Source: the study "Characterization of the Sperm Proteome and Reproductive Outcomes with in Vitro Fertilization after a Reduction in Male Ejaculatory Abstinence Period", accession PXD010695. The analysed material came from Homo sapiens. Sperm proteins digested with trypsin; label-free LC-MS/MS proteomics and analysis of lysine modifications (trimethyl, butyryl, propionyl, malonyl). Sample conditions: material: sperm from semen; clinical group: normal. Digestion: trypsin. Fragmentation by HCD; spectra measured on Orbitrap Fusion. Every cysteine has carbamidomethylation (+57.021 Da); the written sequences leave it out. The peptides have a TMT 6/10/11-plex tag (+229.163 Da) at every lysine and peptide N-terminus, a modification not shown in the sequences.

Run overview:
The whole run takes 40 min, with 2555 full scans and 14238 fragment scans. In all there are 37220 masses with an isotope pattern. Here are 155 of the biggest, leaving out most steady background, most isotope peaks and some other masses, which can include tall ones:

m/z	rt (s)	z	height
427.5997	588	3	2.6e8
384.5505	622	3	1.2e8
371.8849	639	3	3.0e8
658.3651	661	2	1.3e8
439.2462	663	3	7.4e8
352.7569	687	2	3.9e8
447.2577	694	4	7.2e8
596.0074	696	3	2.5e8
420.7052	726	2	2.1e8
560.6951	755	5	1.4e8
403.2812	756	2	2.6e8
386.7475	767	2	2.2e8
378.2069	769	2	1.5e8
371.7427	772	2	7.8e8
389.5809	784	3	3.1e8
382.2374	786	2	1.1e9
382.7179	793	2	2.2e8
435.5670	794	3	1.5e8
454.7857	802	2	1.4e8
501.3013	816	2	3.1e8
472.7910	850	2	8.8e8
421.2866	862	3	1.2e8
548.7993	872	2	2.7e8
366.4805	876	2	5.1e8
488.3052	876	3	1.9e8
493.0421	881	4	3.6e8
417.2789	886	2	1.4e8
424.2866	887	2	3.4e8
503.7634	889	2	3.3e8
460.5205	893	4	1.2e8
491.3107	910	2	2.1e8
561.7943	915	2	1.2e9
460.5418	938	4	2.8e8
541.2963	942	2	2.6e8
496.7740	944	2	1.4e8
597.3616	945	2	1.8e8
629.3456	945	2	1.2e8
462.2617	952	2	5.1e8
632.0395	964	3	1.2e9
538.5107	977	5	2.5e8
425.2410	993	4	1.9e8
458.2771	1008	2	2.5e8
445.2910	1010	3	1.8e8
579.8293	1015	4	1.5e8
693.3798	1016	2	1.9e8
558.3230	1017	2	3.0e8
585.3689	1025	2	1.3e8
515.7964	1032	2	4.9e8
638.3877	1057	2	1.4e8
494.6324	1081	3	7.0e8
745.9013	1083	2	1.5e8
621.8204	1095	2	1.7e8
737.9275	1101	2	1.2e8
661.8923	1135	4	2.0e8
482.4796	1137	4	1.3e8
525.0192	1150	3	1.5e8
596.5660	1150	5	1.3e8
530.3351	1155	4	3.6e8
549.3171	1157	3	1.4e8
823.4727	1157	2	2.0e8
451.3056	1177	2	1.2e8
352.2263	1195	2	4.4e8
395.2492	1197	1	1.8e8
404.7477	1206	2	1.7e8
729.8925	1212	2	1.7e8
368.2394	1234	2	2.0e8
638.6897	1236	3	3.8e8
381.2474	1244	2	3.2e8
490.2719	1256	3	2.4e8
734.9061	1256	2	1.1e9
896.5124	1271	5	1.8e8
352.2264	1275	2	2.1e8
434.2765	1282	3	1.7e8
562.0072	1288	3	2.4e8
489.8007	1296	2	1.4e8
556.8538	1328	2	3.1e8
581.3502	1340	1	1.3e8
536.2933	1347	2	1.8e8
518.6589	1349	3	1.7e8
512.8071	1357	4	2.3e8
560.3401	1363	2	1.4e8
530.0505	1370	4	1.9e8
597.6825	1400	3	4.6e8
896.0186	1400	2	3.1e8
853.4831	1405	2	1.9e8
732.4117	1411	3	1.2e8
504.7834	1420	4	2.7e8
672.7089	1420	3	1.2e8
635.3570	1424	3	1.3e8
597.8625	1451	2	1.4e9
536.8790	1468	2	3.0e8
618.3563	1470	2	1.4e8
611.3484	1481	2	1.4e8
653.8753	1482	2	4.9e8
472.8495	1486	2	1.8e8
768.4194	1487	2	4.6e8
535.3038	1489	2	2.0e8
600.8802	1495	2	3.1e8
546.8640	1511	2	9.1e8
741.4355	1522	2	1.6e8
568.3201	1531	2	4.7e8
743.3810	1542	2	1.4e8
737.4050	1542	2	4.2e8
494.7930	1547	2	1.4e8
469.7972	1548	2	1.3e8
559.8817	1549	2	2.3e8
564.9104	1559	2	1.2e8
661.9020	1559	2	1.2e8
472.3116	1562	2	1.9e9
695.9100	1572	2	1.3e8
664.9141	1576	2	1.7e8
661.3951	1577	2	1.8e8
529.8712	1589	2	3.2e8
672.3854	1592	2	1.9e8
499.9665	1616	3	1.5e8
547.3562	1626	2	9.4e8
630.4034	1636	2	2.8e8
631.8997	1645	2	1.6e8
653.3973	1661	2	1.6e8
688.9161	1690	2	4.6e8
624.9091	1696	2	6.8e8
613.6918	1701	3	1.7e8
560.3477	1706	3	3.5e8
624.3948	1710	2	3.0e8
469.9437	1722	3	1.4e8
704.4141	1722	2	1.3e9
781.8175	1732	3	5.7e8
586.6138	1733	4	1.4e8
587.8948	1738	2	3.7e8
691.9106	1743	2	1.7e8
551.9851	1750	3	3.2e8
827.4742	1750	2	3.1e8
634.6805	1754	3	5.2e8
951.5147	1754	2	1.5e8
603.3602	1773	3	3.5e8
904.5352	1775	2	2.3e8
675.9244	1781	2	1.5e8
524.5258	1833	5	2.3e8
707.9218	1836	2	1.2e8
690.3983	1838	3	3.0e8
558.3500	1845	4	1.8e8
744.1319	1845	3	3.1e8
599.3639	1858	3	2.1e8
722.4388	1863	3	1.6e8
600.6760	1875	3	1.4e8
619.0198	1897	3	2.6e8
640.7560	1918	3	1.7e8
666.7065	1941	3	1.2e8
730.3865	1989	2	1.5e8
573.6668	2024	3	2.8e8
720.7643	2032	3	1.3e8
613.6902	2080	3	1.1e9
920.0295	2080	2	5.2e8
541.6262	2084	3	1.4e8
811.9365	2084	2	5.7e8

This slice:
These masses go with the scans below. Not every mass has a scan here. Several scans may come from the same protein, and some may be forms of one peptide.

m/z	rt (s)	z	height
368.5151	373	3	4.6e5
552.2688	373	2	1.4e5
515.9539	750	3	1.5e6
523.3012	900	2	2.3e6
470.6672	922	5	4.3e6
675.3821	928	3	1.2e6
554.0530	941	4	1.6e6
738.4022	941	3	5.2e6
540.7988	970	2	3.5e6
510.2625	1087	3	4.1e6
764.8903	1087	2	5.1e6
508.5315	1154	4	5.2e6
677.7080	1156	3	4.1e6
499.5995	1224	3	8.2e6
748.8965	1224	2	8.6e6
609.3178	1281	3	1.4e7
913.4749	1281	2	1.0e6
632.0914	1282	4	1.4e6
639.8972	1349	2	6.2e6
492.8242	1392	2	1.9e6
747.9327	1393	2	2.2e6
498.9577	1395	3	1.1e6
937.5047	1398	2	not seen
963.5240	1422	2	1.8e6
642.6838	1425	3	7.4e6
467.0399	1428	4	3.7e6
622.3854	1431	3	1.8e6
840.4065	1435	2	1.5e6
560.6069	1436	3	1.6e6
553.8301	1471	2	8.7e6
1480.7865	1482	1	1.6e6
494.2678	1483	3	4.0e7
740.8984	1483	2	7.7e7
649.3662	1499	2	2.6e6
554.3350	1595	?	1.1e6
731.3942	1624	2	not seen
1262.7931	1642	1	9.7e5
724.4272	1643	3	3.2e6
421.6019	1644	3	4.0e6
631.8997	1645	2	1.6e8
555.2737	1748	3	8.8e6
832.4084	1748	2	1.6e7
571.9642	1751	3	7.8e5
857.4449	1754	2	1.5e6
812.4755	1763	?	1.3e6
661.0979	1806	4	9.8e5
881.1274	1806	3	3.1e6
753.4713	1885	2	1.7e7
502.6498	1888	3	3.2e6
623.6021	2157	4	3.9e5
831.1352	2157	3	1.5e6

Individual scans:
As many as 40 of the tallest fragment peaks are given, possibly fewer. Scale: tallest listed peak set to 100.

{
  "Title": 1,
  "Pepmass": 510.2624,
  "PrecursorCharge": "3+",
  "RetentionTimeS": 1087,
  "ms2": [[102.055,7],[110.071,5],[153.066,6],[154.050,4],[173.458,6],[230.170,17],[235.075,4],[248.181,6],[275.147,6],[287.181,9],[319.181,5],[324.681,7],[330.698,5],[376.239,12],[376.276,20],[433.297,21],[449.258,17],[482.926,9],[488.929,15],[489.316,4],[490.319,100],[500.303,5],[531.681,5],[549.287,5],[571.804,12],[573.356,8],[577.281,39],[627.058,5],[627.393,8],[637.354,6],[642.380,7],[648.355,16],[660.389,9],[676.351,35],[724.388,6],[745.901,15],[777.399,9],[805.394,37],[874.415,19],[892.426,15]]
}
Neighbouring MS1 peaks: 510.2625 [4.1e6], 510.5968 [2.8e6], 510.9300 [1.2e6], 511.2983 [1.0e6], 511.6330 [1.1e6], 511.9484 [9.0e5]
Peptide matches:
1) EW[Dioxidation]VESM[Oxidation]GGK, 90%
From: Hsc70-interacting protein (ST13, P50502) (or a close relative)
Interpreted peaks: 102.06 (imm. E) | 230.17 (tag ion) | 235.08 (SM[Oxidation] internal) | 287.18 (y4-CH4SO^2+) | 319.18 (y4^2+) | 376.28 (y1) | 433.30 (y2) | 488.93 (prec-CH4SO^3+) | 490.32 (y3) | 549.29 (a2) | 573.36 (y4-CH4SO) | 577.28 (b2) | 637.35 (y4) | 648.36 (a3) | 660.39 (y5-CH4SO) | 676.35 (b3) | 724.39 (y5) | 777.40 (a4) | 805.39 (b4) | 874.42 (b5-H2O) | 892.43 (b5)

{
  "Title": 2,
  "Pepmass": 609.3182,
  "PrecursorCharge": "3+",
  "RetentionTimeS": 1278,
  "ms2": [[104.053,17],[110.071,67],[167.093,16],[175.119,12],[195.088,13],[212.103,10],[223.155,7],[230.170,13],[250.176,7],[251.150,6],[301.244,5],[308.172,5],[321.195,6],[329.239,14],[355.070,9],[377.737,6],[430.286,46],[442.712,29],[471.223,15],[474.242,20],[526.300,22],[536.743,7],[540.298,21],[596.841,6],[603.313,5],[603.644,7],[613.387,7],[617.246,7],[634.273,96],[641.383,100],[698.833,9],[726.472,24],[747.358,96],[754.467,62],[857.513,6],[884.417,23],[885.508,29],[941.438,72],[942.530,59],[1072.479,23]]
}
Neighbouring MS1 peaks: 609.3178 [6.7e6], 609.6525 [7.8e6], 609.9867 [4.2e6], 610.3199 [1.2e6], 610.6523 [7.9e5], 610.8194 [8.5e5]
Peptide matches:
1) VTPNLMGHLCGNQR, 99%
From: Extracellular matrix protein 1 (ECM1, Q16610)
Interpreted peaks: 104.05 (imm. M) | 110.07 (imm. H) | 167.09 (GH-CO internal) | 175.12 (y1) | 195.09 (GH internal) | 212.10 (PN internal) | 223.16 (HL-CO internal) | 230.17 (tag ion) | 251.15 (HL internal) | 301.24 (a1) | 308.17 (GHL internal) | 329.24 (b1) | 430.29 (b2) | 442.71 (y7^2+) | 471.22 (y8^2+) | 474.24 (y4) | 536.74 (y9^2+) | 540.30 (b8^2+) | 596.84 (b9^2+) | 603.31 (prec-H2O^3+) | 603.64 (prec-NH3^3+) | 613.39 (a4) | 617.25 (y5-NH3) | 634.27 (y5) | 641.38 (b4) | 698.83 (y12^2+) | 726.47 (a5) | 747.36 (y6) | 754.47 (b5) | 857.51 (a6) | 884.42 (y7) | 885.51 (b6) | 941.44 (y8) | 942.53 (b7) | 1072.48 (y9)

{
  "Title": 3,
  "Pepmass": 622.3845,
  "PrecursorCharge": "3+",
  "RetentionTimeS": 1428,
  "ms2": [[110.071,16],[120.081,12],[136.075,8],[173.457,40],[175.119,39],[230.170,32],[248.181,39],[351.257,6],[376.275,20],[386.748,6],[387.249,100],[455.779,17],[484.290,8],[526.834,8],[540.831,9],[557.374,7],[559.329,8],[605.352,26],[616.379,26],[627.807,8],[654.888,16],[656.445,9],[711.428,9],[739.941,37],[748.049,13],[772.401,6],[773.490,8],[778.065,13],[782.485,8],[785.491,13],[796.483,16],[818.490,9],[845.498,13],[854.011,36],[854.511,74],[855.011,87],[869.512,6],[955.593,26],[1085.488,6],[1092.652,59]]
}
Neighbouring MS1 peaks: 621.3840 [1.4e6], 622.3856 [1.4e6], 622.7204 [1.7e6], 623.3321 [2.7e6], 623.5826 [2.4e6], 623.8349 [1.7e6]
Peptide matches:
1) AKDHGLEVLGLVR, 99%
From: U8 snoRNA-decapping enzyme (NUDT16, Q96DE0)
Interpreted peaks: 110.07 (imm. H) | 175.12 (y1) | 230.17 (tag ion) | 387.25 (b3^2+) | 455.78 (b4^2+) | 484.29 (b5^2+) | 540.83 (b6^2+) | 557.37 (y5) | 605.35 (b7^2+) | 616.38 (prec-H2O^3+) | 654.89 (b8^2+) | 656.45 (y6) | 711.43 (b9^2+) | 739.94 (b10^2+) | 773.49 (b3) | 785.49 (y7) | 796.48 (b11^2+) | 955.59 (y9) | 1092.65 (y10)

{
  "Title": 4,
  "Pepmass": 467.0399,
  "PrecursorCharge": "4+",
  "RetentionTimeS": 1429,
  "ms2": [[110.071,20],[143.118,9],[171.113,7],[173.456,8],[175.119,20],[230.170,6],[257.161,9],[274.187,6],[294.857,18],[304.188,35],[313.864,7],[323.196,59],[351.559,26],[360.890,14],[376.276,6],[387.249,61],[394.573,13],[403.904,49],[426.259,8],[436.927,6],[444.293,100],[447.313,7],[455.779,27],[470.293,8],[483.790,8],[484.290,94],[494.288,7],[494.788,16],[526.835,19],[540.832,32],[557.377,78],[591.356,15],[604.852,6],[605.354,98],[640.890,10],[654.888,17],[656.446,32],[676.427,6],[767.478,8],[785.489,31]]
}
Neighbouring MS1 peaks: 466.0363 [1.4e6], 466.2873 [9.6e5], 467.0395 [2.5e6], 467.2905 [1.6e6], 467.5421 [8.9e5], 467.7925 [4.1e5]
The same neutral mass as scan 3, in a different charge state and at about the same time. Shared peaks include scan 3's b5^2+, b6^2+, b7^2+, b8^2+, y1, y5, y6 and y7.
Peptide matches:
1) AKDHGLEVLGLVR, 99%
From: U8 snoRNA-decapping enzyme (NUDT16, Q96DE0)
Interpreted peaks: 110.07 (imm. H) | 143.12 (GL-CO internal) | 171.11 (GL internal) | 175.12 (y1) | 230.17 (tag ion) | 257.16 (y2-NH3) | 274.19 (y2) | 304.19 (b4^3+) | 323.20 (b5^3+) | 360.89 (b6^3+) | 387.25 (b3^2+) | 403.90 (b7^3+) | 436.93 (b8^3+) | 444.29 (y4) | 455.78 (b4^2+) | 484.29 (b5^2+) | 540.83 (b6^2+) | 557.38 (y5) | 605.35 (b7^2+) | 654.89 (b8^2+) | 656.45 (y6) | 767.48 (y7-H2O) | 785.49 (y7)

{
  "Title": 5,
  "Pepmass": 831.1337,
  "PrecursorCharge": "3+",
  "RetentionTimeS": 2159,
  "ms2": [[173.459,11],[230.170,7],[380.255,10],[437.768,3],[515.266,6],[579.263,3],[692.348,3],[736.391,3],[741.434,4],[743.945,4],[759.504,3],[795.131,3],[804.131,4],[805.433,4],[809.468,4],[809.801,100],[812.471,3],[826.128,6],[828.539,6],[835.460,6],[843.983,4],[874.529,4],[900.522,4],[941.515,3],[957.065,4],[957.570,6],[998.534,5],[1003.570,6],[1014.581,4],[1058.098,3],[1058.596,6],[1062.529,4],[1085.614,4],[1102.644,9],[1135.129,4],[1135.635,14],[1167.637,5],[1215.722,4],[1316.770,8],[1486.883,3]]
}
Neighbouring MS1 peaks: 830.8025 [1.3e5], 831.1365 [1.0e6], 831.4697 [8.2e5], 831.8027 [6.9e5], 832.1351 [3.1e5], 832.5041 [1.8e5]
Peptide matches:
1) M[Oxidation]SDILAEGITIVEDINKR, 99%
From: Syntaxin-binding protein 2 (STXBP2, Q15833)
Interpreted peaks: 230.17 (tag ion) | 380.26 (y4^2+) | 437.77 (y5^2+) | 515.27 (b3-CH4SO) | 579.26 (b3) | 692.35 (b4) | 741.43 (b5-CH4SO) | 743.95 (y11^2+) | 759.50 (y4) | 805.43 (b5) | 809.80 (prec-CH4SO^3+) | 812.47 (b6-CH4SO) | 843.98 (y13^2+) | 874.53 (y5) | 900.52 (y14^2+) | 941.52 (b7-CH4SO) | 957.07 (y15^2+) | 957.57 (y15^2+ M+1) | 998.53 (b8-CH4SO) | 1003.57 (y6) | 1014.58 (y16^2+) | 1058.10 (y17^2+) | 1058.60 (y17^2+ M+1) | 1062.53 (b8) | 1085.61 (y7-NH3) | 1102.64 (y7) | 1215.72 (y8) | 1316.77 (y9) | 1486.88 (y11)

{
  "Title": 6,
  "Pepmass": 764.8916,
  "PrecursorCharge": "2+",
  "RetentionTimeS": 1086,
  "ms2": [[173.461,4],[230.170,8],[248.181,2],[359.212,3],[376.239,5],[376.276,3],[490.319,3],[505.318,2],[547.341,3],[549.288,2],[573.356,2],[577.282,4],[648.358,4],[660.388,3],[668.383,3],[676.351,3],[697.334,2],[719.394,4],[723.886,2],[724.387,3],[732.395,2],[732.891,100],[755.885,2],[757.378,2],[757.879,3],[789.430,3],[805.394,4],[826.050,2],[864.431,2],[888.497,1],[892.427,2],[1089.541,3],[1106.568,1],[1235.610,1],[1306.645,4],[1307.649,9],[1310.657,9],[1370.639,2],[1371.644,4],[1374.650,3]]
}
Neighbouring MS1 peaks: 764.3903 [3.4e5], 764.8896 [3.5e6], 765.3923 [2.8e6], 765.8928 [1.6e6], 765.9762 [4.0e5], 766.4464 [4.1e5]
Peptide matches:
1) EW[Dioxidation]VESM[Oxidation]GGK, 40%
2) another sequence or form, 60%
From: Hsc70-interacting protein (ST13, P50502) (or a close relative), if the peptide is right
Interpreted peaks: 230.17 (tag ion) | 359.21 (b1) | 376.28 (y1) | 490.32 (y3) | 549.29 (a2) | 573.36 (y4-CH4SO) | 577.28 (b2) | 648.36 (a3) | 660.39 (y5-CH4SO) | 676.35 (b3) | 724.39 (y5) | 732.89 (prec-CH4SO^2+) | 755.89 (prec-H2O^2+) | 789.43 (y6-CH4SO) | 805.39 (b4) | 864.43 (a5) | 888.50 (y7-CH4SO) | 892.43 (b5) | 1106.57 (y8-CH4SO)

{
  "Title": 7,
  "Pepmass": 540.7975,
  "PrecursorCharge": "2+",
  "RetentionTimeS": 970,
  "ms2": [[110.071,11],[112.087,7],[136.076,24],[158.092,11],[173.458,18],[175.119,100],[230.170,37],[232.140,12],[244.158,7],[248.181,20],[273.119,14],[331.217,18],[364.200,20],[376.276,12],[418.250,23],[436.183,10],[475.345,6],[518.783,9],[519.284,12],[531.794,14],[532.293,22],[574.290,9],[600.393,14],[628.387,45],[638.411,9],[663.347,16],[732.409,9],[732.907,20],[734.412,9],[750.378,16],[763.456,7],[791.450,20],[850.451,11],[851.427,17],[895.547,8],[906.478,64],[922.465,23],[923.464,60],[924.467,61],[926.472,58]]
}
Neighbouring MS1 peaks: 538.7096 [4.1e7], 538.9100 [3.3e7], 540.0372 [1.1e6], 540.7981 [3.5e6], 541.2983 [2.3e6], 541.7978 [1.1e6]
Peptide matches:
1) TSPLYDR, 99%
From: Pyruvate dehydrogenase phosphatase regulatory subunit, mitochondrial (PDPR, Q8NCN5)
Interpreted peaks: 112.09 (imm. R-NH3) | 136.08 (imm. Y) | 158.09 (y1-NH3) | 175.12 (y1) | 230.17 (tag ion) | 273.12 (y2-NH3) | 331.22 (b1) | 418.25 (b2) | 436.18 (y3-NH3) | 531.79 (prec-H2O^2+) | 600.39 (a4) | 628.39 (b4) | 663.35 (y5) | 750.38 (y6) | 763.46 (a5) | 791.45 (b5) | 906.48 (b6)

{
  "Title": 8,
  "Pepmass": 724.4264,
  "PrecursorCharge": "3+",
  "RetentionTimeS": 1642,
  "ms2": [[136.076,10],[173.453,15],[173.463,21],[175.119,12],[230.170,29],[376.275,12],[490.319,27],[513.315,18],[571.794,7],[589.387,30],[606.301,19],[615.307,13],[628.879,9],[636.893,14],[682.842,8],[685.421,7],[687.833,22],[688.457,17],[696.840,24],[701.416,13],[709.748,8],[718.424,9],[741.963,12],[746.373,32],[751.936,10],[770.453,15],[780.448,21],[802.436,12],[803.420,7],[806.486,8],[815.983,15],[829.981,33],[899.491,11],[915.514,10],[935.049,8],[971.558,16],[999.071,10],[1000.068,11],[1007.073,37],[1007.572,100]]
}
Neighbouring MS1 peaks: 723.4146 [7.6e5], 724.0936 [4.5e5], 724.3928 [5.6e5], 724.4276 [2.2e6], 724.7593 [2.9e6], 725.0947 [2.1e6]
Peptide matches:
1) GCLELIKETGVPIAGR, 99%
From: C-1-tetrahydrofolate synthase, cytoplasmic (MTHFD1, P11586)
Interpreted peaks: 175.12 (y1) | 230.17 (tag ion) | 513.32 (y5) | 628.88 (y10^2+) | 636.89 (b7^2+) | 685.42 (y11^2+) | 701.42 (b8^2+) | 718.42 (prec-H2O^3+) | 741.96 (y12^2+) | 751.94 (b9^2+) | 770.45 (y8) | 780.45 (b10^2+) | 802.44 (b5) | 806.49 (y13^2+) | 829.98 (b11^2+) | 899.49 (y9) | 915.51 (b6) | 935.05 (b13^2+) | 999.07 (b15^2+)

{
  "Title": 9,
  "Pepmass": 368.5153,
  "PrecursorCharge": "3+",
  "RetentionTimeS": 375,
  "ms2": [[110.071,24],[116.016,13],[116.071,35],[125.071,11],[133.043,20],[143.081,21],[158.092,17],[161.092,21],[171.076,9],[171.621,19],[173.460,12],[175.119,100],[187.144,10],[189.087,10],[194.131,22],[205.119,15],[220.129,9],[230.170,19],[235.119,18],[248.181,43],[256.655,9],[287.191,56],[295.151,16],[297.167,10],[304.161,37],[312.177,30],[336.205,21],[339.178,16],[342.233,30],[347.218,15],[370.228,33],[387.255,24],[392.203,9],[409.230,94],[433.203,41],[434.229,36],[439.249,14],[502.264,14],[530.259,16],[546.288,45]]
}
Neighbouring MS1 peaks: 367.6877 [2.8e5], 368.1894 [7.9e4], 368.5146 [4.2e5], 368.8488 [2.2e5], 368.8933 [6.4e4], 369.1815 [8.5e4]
Peptide matches:
1) GM[Oxidation]CTPHR, 99%
From: Disintegrin and metalloproteinase domain-containing protein 29 (ADAM29, Q9UKF5)
Interpreted peaks: 110.07 (imm. H) | 133.04 (imm. C(cam)) | 158.09 (y1-NH3) | 175.12 (y1) | 205.12 (y3^2+) | 230.17 (tag ion) | 287.19 (b1) | 295.15 (y2-NH3) | 312.18 (y2) | 370.23 (b2-CH4SO) | 392.20 (y3-NH3) | 409.23 (y3) | 434.23 (b2) | 530.26 (b3-CH4SO)

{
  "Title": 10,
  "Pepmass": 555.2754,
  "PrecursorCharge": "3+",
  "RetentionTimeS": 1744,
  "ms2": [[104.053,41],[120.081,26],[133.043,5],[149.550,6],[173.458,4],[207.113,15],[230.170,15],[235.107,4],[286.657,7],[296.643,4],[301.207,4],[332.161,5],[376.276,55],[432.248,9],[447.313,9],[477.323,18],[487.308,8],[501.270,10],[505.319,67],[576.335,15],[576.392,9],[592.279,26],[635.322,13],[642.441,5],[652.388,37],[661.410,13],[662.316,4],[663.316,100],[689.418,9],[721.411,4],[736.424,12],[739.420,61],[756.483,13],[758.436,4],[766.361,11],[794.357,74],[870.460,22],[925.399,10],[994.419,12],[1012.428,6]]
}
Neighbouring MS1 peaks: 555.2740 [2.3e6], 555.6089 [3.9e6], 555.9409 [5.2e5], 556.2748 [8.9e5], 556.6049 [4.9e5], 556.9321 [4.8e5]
Peptide matches:
1) AMCAMMSFEK, 99%
From: Protein-glutamine gamma-glutamyltransferase 4 (TGM4, P49221)
Interpreted peaks: 104.05 (imm. M) | 120.08 (imm. F) | 133.04 (imm. C(cam)) | 207.11 (SF-CO internal) | 230.17 (tag ion) | 235.11 (SF internal) | 301.21 (b1) | 376.28 (y1) | 432.25 (b2) | 487.31 (y2-H2O) | 505.32 (y2) | 592.28 (b3) | 635.32 (a4) | 652.39 (y3) | 663.32 (b4) | 721.41 (y4-H2O) | 739.42 (y4) | 766.36 (a5) | 794.36 (b5) | 870.46 (y5) | 925.40 (b6) | 994.42 (b7-H2O) | 1012.43 (b7)

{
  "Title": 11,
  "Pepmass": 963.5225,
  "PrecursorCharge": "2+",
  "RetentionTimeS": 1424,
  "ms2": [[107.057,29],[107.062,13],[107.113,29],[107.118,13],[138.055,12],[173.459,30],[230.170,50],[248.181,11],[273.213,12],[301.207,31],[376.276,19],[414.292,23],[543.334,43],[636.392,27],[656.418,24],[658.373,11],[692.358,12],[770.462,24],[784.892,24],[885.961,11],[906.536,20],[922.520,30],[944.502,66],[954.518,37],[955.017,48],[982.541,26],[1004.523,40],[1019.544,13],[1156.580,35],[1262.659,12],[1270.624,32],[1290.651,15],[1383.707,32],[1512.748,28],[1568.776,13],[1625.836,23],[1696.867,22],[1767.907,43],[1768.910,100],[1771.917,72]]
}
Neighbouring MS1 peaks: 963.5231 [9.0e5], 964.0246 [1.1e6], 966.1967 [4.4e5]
Peptide matches:
1) AIEINPDSAQPYK with a sodium ion in place of a proton (+21.982 Da); the site is not settled, 90%
From: Hsc70-interacting protein (ST13, P50502) (or a close relative)
Interpreted peaks: 230.17 (tag ion) | 273.21 (a1) | 301.21 (b1) | 376.28 (y1) | 414.29 (b2) | 543.33 (b3) | 636.39 (y3) | 656.42 (b4) | 692.36 (y10^2+) | 770.46 (b5) | 922.52 (y6) | 954.52 (prec-H2O^2+) | 955.02 (prec-NH3^2+) | 1004.52 (b7) | 1156.58 (y8) | 1262.66 (a10) | 1270.62 (y9) | 1290.65 (b10) | 1383.71 (y10) | 1512.75 (y11) | 1625.84 (y12)

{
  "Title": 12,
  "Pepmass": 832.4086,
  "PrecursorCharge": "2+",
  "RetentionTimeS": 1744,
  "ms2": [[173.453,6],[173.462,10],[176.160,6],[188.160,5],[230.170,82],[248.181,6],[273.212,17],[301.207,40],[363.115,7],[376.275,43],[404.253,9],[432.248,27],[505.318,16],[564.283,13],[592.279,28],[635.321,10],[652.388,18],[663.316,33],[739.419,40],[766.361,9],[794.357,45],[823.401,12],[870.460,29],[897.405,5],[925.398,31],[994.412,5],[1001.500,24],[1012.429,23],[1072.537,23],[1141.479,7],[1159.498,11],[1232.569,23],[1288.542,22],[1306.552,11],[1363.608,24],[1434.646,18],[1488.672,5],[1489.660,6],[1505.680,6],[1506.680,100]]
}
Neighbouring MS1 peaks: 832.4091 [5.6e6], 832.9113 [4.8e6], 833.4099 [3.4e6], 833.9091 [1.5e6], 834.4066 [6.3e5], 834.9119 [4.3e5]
Same neutral mass as scan 10, in a different charge state and at about the same time. Shared peaks include that scan's b5, b6, b7, y1, y2, y3, y4 and y5.
Peptide matches:
1) AMCAMMSFEK, 99%
From: Protein-glutamine gamma-glutamyltransferase 4 (TGM4, P49221)
Interpreted peaks: 230.17 (tag ion) | 273.21 (a1) | 301.21 (b1) | 363.12 (MCA internal) | 376.28 (y1) | 404.25 (a2) | 432.25 (b2) | 505.32 (y2) | 564.28 (a3) | 592.28 (b3) | 635.32 (a4) | 652.39 (y3) | 663.32 (b4) | 739.42 (y4) | 766.36 (a5) | 794.36 (b5) | 823.40 (prec-H2O^2+) | 870.46 (y5) | 897.41 (a6) | 925.40 (b6) | 994.41 (b7-H2O) | 1001.50 (y6) | 1012.43 (b7) | 1072.54 (y7) | 1141.48 (b8-H2O) | 1159.50 (b8) | 1232.57 (y8) | 1288.54 (b9) | 1363.61 (y9)

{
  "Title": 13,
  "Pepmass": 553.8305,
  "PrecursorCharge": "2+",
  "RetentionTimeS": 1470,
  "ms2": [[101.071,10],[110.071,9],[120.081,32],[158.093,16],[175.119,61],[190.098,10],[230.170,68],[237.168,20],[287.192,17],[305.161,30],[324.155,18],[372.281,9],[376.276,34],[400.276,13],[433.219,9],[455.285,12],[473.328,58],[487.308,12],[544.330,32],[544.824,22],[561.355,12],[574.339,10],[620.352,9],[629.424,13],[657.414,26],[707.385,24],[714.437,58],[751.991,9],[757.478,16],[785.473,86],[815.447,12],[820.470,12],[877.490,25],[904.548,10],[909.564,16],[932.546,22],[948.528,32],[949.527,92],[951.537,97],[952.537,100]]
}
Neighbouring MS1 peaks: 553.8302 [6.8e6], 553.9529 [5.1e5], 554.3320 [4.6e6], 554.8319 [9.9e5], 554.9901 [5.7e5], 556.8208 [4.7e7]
Peptide matches:
1) GLSGIGAFR, 99%
From: Disintegrin and metalloproteinase domain-containing protein 29 (ADAM29, Q9UKF5)
Interpreted peaks: 120.08 (imm. F) | 158.09 (y1-NH3) | 175.12 (y1) | 230.17 (tag ion) | 287.19 (b1) | 305.16 (y2-NH3) | 372.28 (a2) | 400.28 (b2) | 433.22 (y4-NH3) | 487.31 (b3) | 544.33 (b4) | 544.82 (prec-H2O^2+) | 620.35 (y6) | 629.42 (a5) | 657.41 (b5) | 707.39 (y7) | 714.44 (b6) | 757.48 (a7) | 785.47 (b7) | 820.47 (y8) | 904.55 (a8) | 932.55 (b8)

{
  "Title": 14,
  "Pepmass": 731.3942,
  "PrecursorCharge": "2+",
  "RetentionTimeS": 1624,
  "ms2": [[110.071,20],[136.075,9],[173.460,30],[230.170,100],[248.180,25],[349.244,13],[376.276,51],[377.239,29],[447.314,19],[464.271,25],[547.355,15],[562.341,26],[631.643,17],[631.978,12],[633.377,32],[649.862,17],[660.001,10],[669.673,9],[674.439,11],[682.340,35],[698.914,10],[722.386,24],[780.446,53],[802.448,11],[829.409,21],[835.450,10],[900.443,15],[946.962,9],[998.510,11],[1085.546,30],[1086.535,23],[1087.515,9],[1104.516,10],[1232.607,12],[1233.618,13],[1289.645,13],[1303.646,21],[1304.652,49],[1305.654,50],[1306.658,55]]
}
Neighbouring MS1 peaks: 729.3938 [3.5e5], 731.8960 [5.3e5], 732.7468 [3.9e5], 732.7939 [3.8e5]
Peptide matches:
1) FSAM[Oxidation]FQEK, 99%
From: Apoptosis-stimulating of p53 protein 1 (PPP1R13B, Q96KQ4)
Interpreted peaks: 230.17 (tag ion) | 349.24 (a1) | 376.28 (y1) | 377.24 (b1) | 464.27 (b2) | 633.38 (y3) | 682.34 (b4) | 722.39 (prec-H2O^2+) | 780.45 (y4) | 829.41 (b5) | 998.51 (y6) | 1085.55 (y7)

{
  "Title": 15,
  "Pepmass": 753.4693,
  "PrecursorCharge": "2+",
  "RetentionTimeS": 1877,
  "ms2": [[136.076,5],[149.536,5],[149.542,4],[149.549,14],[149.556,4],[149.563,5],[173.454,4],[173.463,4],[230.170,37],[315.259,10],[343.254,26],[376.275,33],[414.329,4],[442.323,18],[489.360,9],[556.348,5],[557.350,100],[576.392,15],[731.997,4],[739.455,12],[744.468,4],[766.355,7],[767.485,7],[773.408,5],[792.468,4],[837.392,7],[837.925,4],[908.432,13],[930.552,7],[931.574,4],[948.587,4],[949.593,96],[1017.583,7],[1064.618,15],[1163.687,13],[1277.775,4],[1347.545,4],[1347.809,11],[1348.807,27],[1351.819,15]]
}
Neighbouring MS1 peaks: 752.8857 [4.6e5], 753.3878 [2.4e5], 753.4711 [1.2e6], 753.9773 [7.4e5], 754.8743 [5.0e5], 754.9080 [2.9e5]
Peptide matches:
1) LVDPLYSIK, 99%
From: Glucosamine-6-phosphate deaminase 1 (GNPDA1, P46926)
Interpreted peaks: 136.08 (imm. Y) | 230.17 (tag ion) | 315.26 (a1) | 343.25 (b1) | 376.28 (y1) | 414.33 (a2) | 442.32 (b2) | 489.36 (y2) | 557.35 (b3) | 576.39 (y3) | 739.46 (y4) | 744.47 (prec-H2O^2+) | 767.49 (b5) | 930.55 (b6) | 931.57 (y6-H2O) | 949.59 (y6) | 1017.58 (b7) | 1064.62 (y7) | 1163.69 (y8)

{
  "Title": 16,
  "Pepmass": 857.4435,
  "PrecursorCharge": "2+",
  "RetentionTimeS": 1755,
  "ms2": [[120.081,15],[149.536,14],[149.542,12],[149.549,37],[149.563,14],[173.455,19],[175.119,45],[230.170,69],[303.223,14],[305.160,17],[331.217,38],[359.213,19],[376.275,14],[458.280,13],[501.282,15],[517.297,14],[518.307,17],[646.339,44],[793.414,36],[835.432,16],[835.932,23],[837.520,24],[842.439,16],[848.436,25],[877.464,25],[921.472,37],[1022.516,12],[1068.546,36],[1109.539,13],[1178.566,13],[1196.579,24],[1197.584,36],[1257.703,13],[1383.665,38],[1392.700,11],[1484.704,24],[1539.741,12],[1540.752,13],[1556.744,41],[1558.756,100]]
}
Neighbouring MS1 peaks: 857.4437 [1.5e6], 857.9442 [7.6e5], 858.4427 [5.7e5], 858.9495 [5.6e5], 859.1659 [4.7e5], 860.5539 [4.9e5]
Peptide matches:
1) TWEFQTSSPVFR, 99%
From: Protein-glutamine gamma-glutamyltransferase 4 (TGM4, P49221)
Interpreted peaks: 120.08 (imm. F) | 175.12 (y1) | 230.17 (tag ion) | 303.22 (a1) | 305.16 (y2-NH3) | 331.22 (b1) | 501.28 (y4-NH3) | 517.30 (b2) | 518.31 (y4) | 646.34 (b3) | 793.41 (b4) | 848.44 (prec-H2O^2+) | 921.47 (b5) | 1022.52 (b6) | 1068.55 (y9) | 1109.54 (b7) | 1178.57 (b8-H2O) | 1196.58 (b8) | 1197.58 (y10) | 1383.67 (y11) | 1392.70 (b10)

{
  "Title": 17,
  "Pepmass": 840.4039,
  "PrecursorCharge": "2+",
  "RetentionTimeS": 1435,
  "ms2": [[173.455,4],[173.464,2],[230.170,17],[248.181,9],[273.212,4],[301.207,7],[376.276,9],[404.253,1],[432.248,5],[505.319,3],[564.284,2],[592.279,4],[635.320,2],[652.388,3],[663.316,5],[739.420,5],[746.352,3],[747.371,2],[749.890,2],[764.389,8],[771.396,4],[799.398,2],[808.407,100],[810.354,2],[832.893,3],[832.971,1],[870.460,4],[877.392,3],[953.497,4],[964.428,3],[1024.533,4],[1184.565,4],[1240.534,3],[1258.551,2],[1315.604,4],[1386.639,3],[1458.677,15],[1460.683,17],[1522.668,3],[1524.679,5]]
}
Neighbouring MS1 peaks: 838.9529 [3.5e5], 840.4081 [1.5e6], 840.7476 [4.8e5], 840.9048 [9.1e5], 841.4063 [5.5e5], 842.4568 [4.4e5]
Relative to scan 10, the neutral mass is about 15.99 Da heavier. Recurring here: scan 10's b2, b3, b4, y1, y2, y3, y4 and y5. Moved by the same mass: that scan's b5 to 810.35.
Peptide matches:
1) AMCAM[Oxidation]MSFEK, 99%
From: Protein-glutamine gamma-glutamyltransferase 4 (TGM4, P49221)
Interpreted peaks: 230.17 (tag ion) | 273.21 (a1) | 301.21 (b1) | 376.28 (y1) | 404.25 (a2) | 432.25 (b2) | 505.32 (y2) | 564.28 (a3) | 592.28 (b3) | 635.32 (a4) | 652.39 (y3) | 663.32 (b4) | 739.42 (y4) | 746.35 (b5-CH4SO) | 808.41 (prec-CH4SO^2+) | 810.35 (b5) | 870.46 (y5) | 877.39 (b6-CH4SO) | 953.50 (y6-CH4SO) | 964.43 (b7-CH4SO) | 1024.53 (y7-CH4SO) | 1184.57 (y8-CH4SO) | 1240.53 (b9-CH4SO) | 1315.60 (y9-CH4SO)

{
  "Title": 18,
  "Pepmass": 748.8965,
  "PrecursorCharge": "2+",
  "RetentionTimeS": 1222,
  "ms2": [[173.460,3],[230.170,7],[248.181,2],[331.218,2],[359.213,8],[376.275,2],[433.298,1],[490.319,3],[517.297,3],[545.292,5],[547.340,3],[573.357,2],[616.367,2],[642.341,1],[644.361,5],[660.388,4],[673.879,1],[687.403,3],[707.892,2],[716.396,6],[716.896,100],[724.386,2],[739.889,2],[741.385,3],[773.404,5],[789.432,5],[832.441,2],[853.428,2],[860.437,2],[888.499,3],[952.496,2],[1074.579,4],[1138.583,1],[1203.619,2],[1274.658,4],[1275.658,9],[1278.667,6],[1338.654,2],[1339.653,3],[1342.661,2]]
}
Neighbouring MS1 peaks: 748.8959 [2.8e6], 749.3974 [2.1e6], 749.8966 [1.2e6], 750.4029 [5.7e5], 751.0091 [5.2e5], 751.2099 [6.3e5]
Against scan 1, this peptide measures about 31.99 Da lighter. Recurring here: that scan's y1, y2, y3 and y5. Moved by the same mass: scan 1's b2 to 545.29, b3 to 644.36, b4 to 773.40, b5 to 860.44.
Peptide matches:
1) EWVESM[Oxidation]GGK, 99%
From: Hsc70-interacting protein (ST13, P50502) (or a close relative)
Interpreted peaks: 230.17 (tag ion) | 331.22 (a1) | 359.21 (b1) | 376.28 (y1) | 433.30 (y2) | 490.32 (y3) | 517.30 (a2) | 545.29 (b2) | 573.36 (y4-CH4SO) | 616.37 (a3) | 644.36 (b3) | 660.39 (y5-CH4SO) | 716.90 (prec-CH4SO^2+) | 724.39 (y5) | 739.89 (prec-H2O^2+) | 773.40 (b4) | 789.43 (y6-CH4SO) | 832.44 (a5) | 853.43 (y6) | 860.44 (b5) | 888.50 (y7-CH4SO) | 952.50 (y7) | 1074.58 (y8-CH4SO) | 1138.58 (y8)

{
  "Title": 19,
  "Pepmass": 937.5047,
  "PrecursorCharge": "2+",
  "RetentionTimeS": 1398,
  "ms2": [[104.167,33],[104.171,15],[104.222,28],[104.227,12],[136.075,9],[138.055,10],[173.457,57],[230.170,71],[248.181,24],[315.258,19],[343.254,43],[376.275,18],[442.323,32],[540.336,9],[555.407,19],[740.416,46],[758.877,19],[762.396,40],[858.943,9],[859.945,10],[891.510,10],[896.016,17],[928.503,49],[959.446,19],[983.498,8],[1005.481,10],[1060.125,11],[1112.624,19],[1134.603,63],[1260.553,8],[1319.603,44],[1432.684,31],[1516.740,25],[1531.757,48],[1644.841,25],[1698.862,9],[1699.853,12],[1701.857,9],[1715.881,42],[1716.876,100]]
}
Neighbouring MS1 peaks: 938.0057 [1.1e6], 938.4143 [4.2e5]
Peptide matches:
1) IVLGQEQDSYGGK and a sodium ion in place of a proton (+21.982 Da), position not fixed by the fragments, 90%
From: Serum amyloid P-component (APCS, P02743)
Interpreted peaks: 136.08 (imm. Y) | 230.17 (tag ion) | 315.26 (a1) | 343.25 (b1) | 376.28 (y1) | 442.32 (b2) | 555.41 (b3) | 740.42 (y5) | 928.50 (prec-H2O^2+) | 1005.48 (y7) | 1134.60 (b8) | 1319.60 (y10) | 1432.68 (y11) | 1531.76 (y12)

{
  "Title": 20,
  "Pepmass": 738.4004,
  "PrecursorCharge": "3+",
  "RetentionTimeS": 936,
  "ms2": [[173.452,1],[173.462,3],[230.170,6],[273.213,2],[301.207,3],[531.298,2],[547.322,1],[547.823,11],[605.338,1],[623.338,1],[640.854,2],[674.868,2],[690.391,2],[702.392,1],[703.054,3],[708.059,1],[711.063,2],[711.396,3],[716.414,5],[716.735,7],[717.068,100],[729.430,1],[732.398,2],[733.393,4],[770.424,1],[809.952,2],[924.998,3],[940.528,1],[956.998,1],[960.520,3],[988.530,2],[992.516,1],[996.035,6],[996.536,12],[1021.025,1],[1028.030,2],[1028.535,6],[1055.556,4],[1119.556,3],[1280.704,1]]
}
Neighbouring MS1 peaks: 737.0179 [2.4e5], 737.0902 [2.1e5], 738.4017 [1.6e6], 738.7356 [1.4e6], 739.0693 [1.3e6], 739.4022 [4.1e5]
Peptide matches:
1) ATEGM[Oxidation]VVADKNCSK, 90%
From: Proteasome subunit beta type-7 (PSMB7, Q99436)
Interpreted peaks: 230.17 (tag ion) | 273.21 (a1) | 301.21 (b1) | 531.30 (b3) | 547.82 (y5^2+) | 605.34 (y6^2+) | 623.34 (y3) | 640.85 (y7^2+) | 690.39 (y8^2+) | 717.07 (prec-CH4SO^3+) | 732.40 (prec-H2O^3+) | 770.42 (b6-CH4SO) | 925.00 (y13-CH4SO^2+) | 940.53 (b8-CH4SO) | 957.00 (y13^2+) | 1055.56 (b9-CH4SO) | 1119.56 (b9) | 1280.70 (y7)

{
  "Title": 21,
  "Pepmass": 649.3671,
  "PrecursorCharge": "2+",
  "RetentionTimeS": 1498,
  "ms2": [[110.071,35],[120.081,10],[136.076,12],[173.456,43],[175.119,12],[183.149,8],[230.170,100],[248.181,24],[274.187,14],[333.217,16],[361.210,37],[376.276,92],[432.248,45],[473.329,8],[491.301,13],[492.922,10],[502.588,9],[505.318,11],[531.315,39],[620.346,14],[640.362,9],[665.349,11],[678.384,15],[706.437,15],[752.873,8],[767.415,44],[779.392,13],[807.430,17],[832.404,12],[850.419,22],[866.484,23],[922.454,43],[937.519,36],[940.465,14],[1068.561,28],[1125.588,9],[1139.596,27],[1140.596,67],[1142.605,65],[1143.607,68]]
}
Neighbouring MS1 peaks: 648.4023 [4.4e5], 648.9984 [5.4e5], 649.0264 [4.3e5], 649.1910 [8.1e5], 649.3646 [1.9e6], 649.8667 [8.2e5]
Peptide matches:
1) MAVFEDK, 99%
From: Proteasome subunit beta type-7 (PSMB7, Q99436)
Interpreted peaks: 120.08 (imm. F) | 230.17 (tag ion) | 333.22 (a1) | 361.21 (b1) | 376.28 (y1) | 432.25 (b2) | 491.30 (y2) | 531.32 (b3) | 620.35 (y3) | 640.36 (prec-H2O^2+) | 678.38 (b4) | 767.42 (y4) | 807.43 (b5) | 866.48 (y5) | 922.45 (b6) | 937.52 (y6)

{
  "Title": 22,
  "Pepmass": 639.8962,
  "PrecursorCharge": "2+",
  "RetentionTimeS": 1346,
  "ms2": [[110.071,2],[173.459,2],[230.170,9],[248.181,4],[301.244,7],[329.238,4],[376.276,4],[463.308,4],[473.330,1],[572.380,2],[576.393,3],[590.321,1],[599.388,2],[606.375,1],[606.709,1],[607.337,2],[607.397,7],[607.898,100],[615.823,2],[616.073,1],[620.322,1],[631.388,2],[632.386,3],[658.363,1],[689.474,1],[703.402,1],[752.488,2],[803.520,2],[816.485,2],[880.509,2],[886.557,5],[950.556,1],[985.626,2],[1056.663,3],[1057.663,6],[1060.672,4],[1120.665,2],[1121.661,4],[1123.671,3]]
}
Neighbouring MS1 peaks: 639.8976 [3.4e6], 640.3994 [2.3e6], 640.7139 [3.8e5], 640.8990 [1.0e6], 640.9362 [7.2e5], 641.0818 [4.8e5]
Peptide matches:
1) VM[Oxidation]NLISK, 99%
From: Hsc70-interacting protein (ST13, P50502) (or a close relative)
Interpreted peaks: 230.17 (tag ion) | 301.24 (a1) | 329.24 (b1) | 376.28 (y1) | 463.31 (y2) | 576.39 (y3) | 590.32 (b3) | 607.90 (prec-CH4SO^2+) | 631.39 (prec-NH3^2+) | 689.47 (y4) | 703.40 (b4) | 752.49 (b5-CH4SO) | 803.52 (y5) | 816.49 (b5) | 886.56 (y6-CH4SO) | 950.56 (y6)

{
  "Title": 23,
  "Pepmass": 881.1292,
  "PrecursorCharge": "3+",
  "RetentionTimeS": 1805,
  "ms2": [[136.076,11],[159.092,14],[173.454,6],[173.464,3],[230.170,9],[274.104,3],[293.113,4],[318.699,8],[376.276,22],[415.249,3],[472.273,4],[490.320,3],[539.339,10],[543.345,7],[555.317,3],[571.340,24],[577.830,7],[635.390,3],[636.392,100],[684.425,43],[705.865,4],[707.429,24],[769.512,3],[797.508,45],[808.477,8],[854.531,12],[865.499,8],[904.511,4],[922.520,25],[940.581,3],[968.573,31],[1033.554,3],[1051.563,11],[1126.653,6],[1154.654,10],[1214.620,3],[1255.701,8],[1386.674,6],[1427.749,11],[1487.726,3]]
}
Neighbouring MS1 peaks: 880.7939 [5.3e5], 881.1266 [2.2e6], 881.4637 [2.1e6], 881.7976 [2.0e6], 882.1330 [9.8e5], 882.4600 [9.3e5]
Peptide matches:
1) GQGVLIGNWTGDYEGGTAPYK, 99%
From: Protein-glutamine gamma-glutamyltransferase 4 (TGM4, P49221)
Interpreted peaks: 136.08 (imm. Y) | 159.09 (imm. W) | 230.17 (tag ion) | 274.10 (TGD internal) | 293.11 (YE internal) | 318.70 (y3^2+) | 376.28 (y1) | 415.25 (b2) | 472.27 (b3) | 539.34 (y2) | 543.35 (a4) | 571.34 (b4) | 636.39 (y3) | 684.43 (b5) | 707.43 (y4) | 769.51 (a6) | 797.51 (b6) | 808.48 (y5) | 854.53 (b7) | 865.50 (y6) | 904.51 (y7-H2O) | 922.52 (y7) | 940.58 (a8) | 968.57 (b8) | 1033.55 (y8-H2O) | 1051.56 (y8) | 1126.65 (a9) | 1154.65 (b9) | 1214.62 (y9) | 1255.70 (b10) | 1386.67 (y11) | 1427.75 (b12) | 1487.73 (y12)

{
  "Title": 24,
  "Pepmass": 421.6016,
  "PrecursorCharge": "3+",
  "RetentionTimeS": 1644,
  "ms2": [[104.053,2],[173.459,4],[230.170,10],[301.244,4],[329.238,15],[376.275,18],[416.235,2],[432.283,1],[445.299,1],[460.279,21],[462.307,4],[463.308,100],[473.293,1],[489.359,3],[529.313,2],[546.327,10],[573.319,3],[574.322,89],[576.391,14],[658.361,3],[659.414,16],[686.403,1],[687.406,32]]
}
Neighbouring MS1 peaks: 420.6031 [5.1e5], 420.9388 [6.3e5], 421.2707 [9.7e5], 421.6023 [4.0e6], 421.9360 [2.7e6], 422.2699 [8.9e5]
Against scan 22, this peptide measures about 15.99 Da lighter. Recurring here: scan 22's b1, y1, y2 and y3. Moved by the same mass: that scan's b3 to 574.32, b4 to 687.41.
Peptide matches:
1) VMNLISK, 99%
From: Hsc70-interacting protein (ST13, P50502) (or a close relative)
Interpreted peaks: 104.05 (imm. M) | 230.17 (tag ion) | 301.24 (a1) | 329.24 (b1) | 376.28 (y1) | 432.28 (a2) | 445.30 (y2-H2O) | 460.28 (b2) | 463.31 (y2) | 546.33 (a3) | 574.32 (b3) | 576.39 (y3) | 659.41 (a4) | 687.41 (b4)

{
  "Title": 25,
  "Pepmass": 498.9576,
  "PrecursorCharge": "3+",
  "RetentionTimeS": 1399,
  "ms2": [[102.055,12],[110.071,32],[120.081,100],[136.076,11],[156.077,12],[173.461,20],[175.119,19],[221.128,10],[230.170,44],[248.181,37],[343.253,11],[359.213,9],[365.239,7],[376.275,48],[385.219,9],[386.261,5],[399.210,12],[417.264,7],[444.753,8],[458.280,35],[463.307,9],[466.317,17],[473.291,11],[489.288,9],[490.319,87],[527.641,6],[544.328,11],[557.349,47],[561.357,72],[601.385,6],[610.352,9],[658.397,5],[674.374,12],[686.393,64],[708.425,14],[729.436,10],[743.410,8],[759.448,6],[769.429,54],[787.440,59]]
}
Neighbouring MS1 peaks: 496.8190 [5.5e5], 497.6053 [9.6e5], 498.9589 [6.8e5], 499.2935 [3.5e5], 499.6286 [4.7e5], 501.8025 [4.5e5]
Peptide matches:
1) EVVETFANK, 99%
From: RANBP2-like and GRIP domain-containing protein 1 (RGPD1, P0DJD0) (or a close relative)
Interpreted peaks: 102.06 (imm. E) | 120.08 (imm. F) | 230.17 (tag ion) | 359.21 (b1) | 376.28 (y1) | 458.28 (b2) | 473.29 (y2-NH3) | 490.32 (y2) | 544.33 (y3-NH3) | 557.35 (b3) | 561.36 (y3) | 658.40 (a4) | 686.39 (b4) | 708.43 (y4) | 759.45 (a5) | 769.43 (b5-H2O) | 787.44 (b5)

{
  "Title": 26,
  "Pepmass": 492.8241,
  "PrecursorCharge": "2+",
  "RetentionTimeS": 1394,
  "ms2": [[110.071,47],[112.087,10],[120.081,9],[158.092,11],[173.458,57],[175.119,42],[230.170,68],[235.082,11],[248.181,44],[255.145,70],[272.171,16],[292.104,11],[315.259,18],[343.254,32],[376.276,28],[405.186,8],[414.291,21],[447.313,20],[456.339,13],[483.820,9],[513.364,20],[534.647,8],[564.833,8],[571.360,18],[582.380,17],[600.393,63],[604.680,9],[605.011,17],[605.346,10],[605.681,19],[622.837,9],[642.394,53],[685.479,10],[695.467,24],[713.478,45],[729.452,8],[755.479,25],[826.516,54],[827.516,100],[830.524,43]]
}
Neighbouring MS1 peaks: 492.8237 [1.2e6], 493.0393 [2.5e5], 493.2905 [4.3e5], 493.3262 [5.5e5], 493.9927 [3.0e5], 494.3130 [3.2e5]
Peptide matches:
1) IAVSLPR, 99%
From: Small G protein signaling modulator 3 (SGSM3, Q96HU1)
Interpreted peaks: 112.09 (imm. R-NH3) | 158.09 (y1-NH3) | 175.12 (y1) | 230.17 (tag ion) | 255.15 (y2-NH3) | 272.17 (y2) | 315.26 (a1) | 343.25 (b1) | 414.29 (b2) | 483.82 (prec-H2O^2+) | 513.36 (b3) | 571.36 (y5) | 582.38 (b4-H2O) | 600.39 (b4) | 642.39 (y6) | 685.48 (a5) | 695.47 (b5-H2O) | 713.48 (b5)

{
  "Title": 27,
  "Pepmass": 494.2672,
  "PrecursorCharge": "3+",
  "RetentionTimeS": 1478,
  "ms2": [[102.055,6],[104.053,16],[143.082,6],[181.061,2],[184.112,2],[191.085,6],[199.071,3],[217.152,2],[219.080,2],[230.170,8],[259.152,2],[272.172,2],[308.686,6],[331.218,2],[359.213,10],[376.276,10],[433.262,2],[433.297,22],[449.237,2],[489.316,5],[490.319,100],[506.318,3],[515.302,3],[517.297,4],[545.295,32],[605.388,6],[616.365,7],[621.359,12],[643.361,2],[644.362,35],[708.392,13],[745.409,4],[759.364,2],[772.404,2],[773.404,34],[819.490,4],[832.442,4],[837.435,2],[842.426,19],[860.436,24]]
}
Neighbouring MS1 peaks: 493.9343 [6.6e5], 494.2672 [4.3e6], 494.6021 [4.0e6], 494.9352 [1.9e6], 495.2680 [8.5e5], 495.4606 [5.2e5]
Relative to scan 18, this peptide measures about 16.00 Da lighter. Recurring here: that scan's b1, b2, b3, b4, b5, y1, y2 and y3. Shifted by that mass: that scan's y5 to 708.39, y6 to 837.44.
Peptide matches:
1) EWVESMGGK, 99%
From: Hsc70-interacting protein (ST13, P50502) (or a close relative)
Interpreted peaks: 102.06 (imm. E) | 104.05 (imm. M) | 191.09 (SM-CO internal) | 217.15 (y2^2+) | 219.08 (SM internal) | 230.17 (tag ion) | 331.22 (a1) | 359.21 (b1) | 376.28 (y1) | 433.30 (y2) | 490.32 (y3) | 517.30 (a2) | 545.30 (b2) | 616.37 (a3) | 621.36 (y4) | 644.36 (b3) | 708.39 (y5) | 745.41 (a4) | 773.40 (b4) | 832.44 (a5) | 837.44 (y6) | 842.43 (b5-H2O) | 860.44 (b5)

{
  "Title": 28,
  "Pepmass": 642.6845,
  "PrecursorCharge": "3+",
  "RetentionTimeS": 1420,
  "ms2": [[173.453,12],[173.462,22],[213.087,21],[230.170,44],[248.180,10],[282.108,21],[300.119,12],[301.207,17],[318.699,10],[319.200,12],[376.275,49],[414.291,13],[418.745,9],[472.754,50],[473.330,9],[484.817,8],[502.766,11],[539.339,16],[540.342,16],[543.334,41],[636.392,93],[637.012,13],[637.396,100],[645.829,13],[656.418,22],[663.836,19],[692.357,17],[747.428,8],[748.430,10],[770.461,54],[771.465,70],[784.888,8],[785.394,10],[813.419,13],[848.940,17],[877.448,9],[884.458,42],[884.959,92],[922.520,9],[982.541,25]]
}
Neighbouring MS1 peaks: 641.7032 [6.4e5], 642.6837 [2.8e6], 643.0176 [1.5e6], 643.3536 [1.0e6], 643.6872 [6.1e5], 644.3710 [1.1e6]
Same neutral mass as scan 11, at another charge and at about the same time. Shared peaks include scan 11's b2, b3, b4, b5, y1, y3, y6 and y10^2+.
Peptide matches:
1) AIEINPDSAQPYK, carrying a sodium ion in place of a proton (+21.982 Da) at an undetermined site, 90%
From: Hsc70-interacting protein (ST13, P50502) (or a close relative)
Interpreted peaks: 230.17 (tag ion) | 301.21 (b1) | 318.70 (y3^2+) | 376.28 (y1) | 414.29 (b2) | 539.34 (y2) | 543.33 (b3) | 636.39 (y3) | 637.01 (prec-NH3^3+) | 656.42 (b4) | 692.36 (y10^2+) | 747.43 (y4-NH3) | 770.46 (b5) | 813.42 (y12^2+) | 922.52 (y6)

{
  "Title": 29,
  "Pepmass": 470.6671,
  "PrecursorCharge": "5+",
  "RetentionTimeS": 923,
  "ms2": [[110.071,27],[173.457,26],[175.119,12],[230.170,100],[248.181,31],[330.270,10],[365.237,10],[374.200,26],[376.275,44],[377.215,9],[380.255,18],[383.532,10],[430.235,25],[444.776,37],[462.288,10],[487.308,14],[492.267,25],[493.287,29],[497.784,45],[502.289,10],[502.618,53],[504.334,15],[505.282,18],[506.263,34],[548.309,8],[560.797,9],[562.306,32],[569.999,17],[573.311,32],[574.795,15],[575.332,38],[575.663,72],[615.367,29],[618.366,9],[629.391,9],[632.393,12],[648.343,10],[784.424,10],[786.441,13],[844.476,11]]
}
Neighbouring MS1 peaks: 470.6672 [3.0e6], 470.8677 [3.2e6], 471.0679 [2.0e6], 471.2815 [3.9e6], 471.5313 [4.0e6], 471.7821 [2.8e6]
Peptide matches: unassigned

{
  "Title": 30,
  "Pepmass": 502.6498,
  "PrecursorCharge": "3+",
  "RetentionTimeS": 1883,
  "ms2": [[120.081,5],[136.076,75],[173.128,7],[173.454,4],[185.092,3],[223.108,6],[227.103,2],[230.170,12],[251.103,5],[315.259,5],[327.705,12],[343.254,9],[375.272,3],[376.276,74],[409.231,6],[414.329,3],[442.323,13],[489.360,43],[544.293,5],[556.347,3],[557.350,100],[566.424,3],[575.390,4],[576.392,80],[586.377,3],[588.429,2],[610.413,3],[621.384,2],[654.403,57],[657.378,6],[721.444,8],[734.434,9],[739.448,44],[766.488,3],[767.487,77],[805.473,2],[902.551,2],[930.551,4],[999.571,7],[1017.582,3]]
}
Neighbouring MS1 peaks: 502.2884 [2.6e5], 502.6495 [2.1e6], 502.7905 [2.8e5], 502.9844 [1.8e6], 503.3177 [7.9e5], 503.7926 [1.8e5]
Same neutral mass as scan 15, at another charge and at about the same time. The peaks in common include that scan's b2, b3, b5, b6, b7, y1, y2 and y3.
Peptide matches:
1) LVDPLYSIK, 99%
From: Glucosamine-6-phosphate deaminase 1 (GNPDA1, P46926)
Interpreted peaks: 136.08 (imm. Y) | 223.11 (YS-CO internal) | 230.17 (tag ion) | 251.10 (YS internal) | 315.26 (a1) | 343.25 (b1) | 376.28 (y1) | 414.33 (a2) | 442.32 (b2) | 489.36 (y2) | 557.35 (b3) | 576.39 (y3) | 654.40 (b4) | 721.44 (y4-H2O) | 767.49 (b5) | 902.55 (a6) | 930.55 (b6) | 999.57 (b7-H2O) | 1017.58 (b7)

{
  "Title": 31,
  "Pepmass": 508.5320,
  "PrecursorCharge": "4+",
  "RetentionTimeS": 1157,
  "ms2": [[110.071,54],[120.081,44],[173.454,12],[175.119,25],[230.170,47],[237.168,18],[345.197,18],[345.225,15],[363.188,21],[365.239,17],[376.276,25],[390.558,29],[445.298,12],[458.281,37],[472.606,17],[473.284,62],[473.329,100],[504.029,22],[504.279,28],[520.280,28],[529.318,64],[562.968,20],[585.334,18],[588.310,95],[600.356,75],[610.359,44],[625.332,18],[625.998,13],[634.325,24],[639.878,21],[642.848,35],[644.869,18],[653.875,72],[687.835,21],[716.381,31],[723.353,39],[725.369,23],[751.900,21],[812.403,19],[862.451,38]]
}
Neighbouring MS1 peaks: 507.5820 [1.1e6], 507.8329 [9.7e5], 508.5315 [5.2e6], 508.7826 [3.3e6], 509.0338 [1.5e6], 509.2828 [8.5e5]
Peptide matches:
1) DLAAFDKSHDQAVR, 99%
From: Leukotriene A-4 hydrolase (LTA4H, P09960)
Interpreted peaks: 110.07 (imm. H) | 120.08 (imm. F) | 175.12 (y1) | 230.17 (tag ion) | 345.20 (b1) | 345.23 (y3) | 363.19 (y6^2+) | 390.56 (y8^3+) | 445.30 (KS internal) | 458.28 (b2) | 473.28 (y4) | 504.03 (prec-H2O^4+) | 504.28 (prec-NH3^4+) | 520.28 (b10^3+) | 529.32 (b3) | 562.97 (b11^3+) | 585.33 (y8^2+) | 588.31 (y5) | 600.36 (b4) | 610.36 (b7^2+) | 642.85 (y9^2+) | 644.87 (b8-H2O^2+) | 653.88 (b8^2+) | 716.38 (y10^2+) | 725.37 (y6) | 751.90 (y11^2+) | 812.40 (y7) | 862.45 (b6)

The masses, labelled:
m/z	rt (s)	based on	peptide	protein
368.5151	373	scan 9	GM[Oxidation]CTPHR	ADAM29
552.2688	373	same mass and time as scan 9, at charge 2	GM[Oxidation]CTPHR	ADAM29
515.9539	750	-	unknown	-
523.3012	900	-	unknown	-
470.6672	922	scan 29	unknown	-
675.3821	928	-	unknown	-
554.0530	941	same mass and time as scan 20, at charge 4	ATEGM[Oxidation]VVADKNCSK	PSMB7
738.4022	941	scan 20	ATEGM[Oxidation]VVADKNCSK	PSMB7
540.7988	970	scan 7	TSPLYDR	PDPR
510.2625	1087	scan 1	EW[Dioxidation]VESM[Oxidation]GGK	ST13 (or a close relative)
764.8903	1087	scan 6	EW[Dioxidation]VESM[Oxidation]GGK (only a guess)	ST13 (or a close relative), if the peptide is right
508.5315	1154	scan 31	DLAAFDKSHDQAVR	LTA4H
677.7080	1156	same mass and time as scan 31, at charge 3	DLAAFDKSHDQAVR	LTA4H
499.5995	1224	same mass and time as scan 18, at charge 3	EWVESM[Oxidation]GGK	ST13 (or a close relative)
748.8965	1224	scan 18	EWVESM[Oxidation]GGK	ST13 (or a close relative)
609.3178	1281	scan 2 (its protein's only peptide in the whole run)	VTPNLMGHLCGNQR	ECM1 (rests on one peptide)
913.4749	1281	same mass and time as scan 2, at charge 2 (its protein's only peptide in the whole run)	VTPNLMGHLCGNQR	ECM1 (rests on one peptide)
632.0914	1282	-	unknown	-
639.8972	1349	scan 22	VM[Oxidation]NLISK	ST13 (or a close relative)
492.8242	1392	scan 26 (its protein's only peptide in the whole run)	IAVSLPR	SGSM3 (rests on one peptide)
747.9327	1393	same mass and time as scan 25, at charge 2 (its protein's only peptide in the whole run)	EVVETFANK	RGPD1 (or a close relative) (rests on one peptide)
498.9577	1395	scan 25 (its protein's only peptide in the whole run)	EVVETFANK	RGPD1 (or a close relative) (rests on one peptide)
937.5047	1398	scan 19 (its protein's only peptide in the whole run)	IVLGQEQDSYGGK + a sodium ion in place of a proton (+21.982 Da) (site open)	APCS (rests on one peptide)
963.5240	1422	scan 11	AIEINPDSAQPYK + a sodium ion in place of a proton (+21.982 Da) (site open)	ST13 (or a close relative)
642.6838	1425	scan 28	AIEINPDSAQPYK and a sodium ion in place of a proton (+21.982 Da), position not fixed by the fragments	ST13 (or a close relative)
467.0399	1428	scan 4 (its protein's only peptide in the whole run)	AKDHGLEVLGLVR	NUDT16 (rests on one peptide)
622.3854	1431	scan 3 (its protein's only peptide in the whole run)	AKDHGLEVLGLVR	NUDT16 (rests on one peptide)
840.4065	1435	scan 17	AMCAM[Oxidation]MSFEK	TGM4
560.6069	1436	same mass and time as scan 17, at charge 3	AMCAM[Oxidation]MSFEK	TGM4
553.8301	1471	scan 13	GLSGIGAFR	ADAM29
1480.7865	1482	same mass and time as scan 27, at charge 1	EWVESMGGK	ST13 (or a close relative)
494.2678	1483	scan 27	EWVESMGGK	ST13 (or a close relative)
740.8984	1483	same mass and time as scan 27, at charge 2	EWVESMGGK	ST13 (or a close relative)
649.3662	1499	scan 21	MAVFEDK	PSMB7
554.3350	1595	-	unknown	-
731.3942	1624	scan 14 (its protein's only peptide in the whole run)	FSAM[Oxidation]FQEK	PPP1R13B (rests on one peptide)
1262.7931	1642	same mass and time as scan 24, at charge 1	VMNLISK	ST13 (or a close relative)
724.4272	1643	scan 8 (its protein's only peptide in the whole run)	GCLELIKETGVPIAGR	MTHFD1 (rests on one peptide)
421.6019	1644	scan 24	VMNLISK	ST13 (or a close relative)
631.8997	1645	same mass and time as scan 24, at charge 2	VMNLISK	ST13 (or a close relative)
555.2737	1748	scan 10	AMCAMMSFEK	TGM4
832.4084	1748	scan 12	AMCAMMSFEK	TGM4
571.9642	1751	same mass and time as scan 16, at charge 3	TWEFQTSSPVFR	TGM4
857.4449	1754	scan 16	TWEFQTSSPVFR	TGM4
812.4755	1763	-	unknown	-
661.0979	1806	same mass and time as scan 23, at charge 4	GQGVLIGNWTGDYEGGTAPYK	TGM4
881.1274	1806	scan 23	GQGVLIGNWTGDYEGGTAPYK	TGM4
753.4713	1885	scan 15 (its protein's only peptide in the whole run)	LVDPLYSIK	GNPDA1 (rests on one peptide)
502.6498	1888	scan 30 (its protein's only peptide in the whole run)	LVDPLYSIK	GNPDA1 (rests on one peptide)
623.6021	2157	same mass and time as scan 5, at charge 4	M[Oxidation]SDILAEGITIVEDINKR	STXBP2
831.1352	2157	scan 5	M[Oxidation]SDILAEGITIVEDINKR	STXBP2

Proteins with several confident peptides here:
- Scans 1, 11, 18, 22, 24, 27 and 28: 3 peptides of Hsc70-interacting protein (ST13, P50502). These scans cover residues 33-41, 174-186 and 354-360 of its 369 residues. Each could also come from a close relative. Scan 6 may belong here too.
- Scans 9 and 13: 2 peptides of Disintegrin and metalloproteinase domain-containing protein 29 (ADAM29, Q9UKF5). These scans cover residues 296-311 of its 820 residues.
- Scans 10, 12, 16, 17 and 23: 3 peptides of Protein-glutamine gamma-glutamyltransferase 4 (TGM4, P49221). These scans cover residues 26-37 and 215-245 of its 684 residues.
- Scans 20 and 21: 2 peptides of Proteasome subunit beta type-7 (PSMB7, Q99436). These scans cover residues 63-76 and 178-184 of its 277 residues.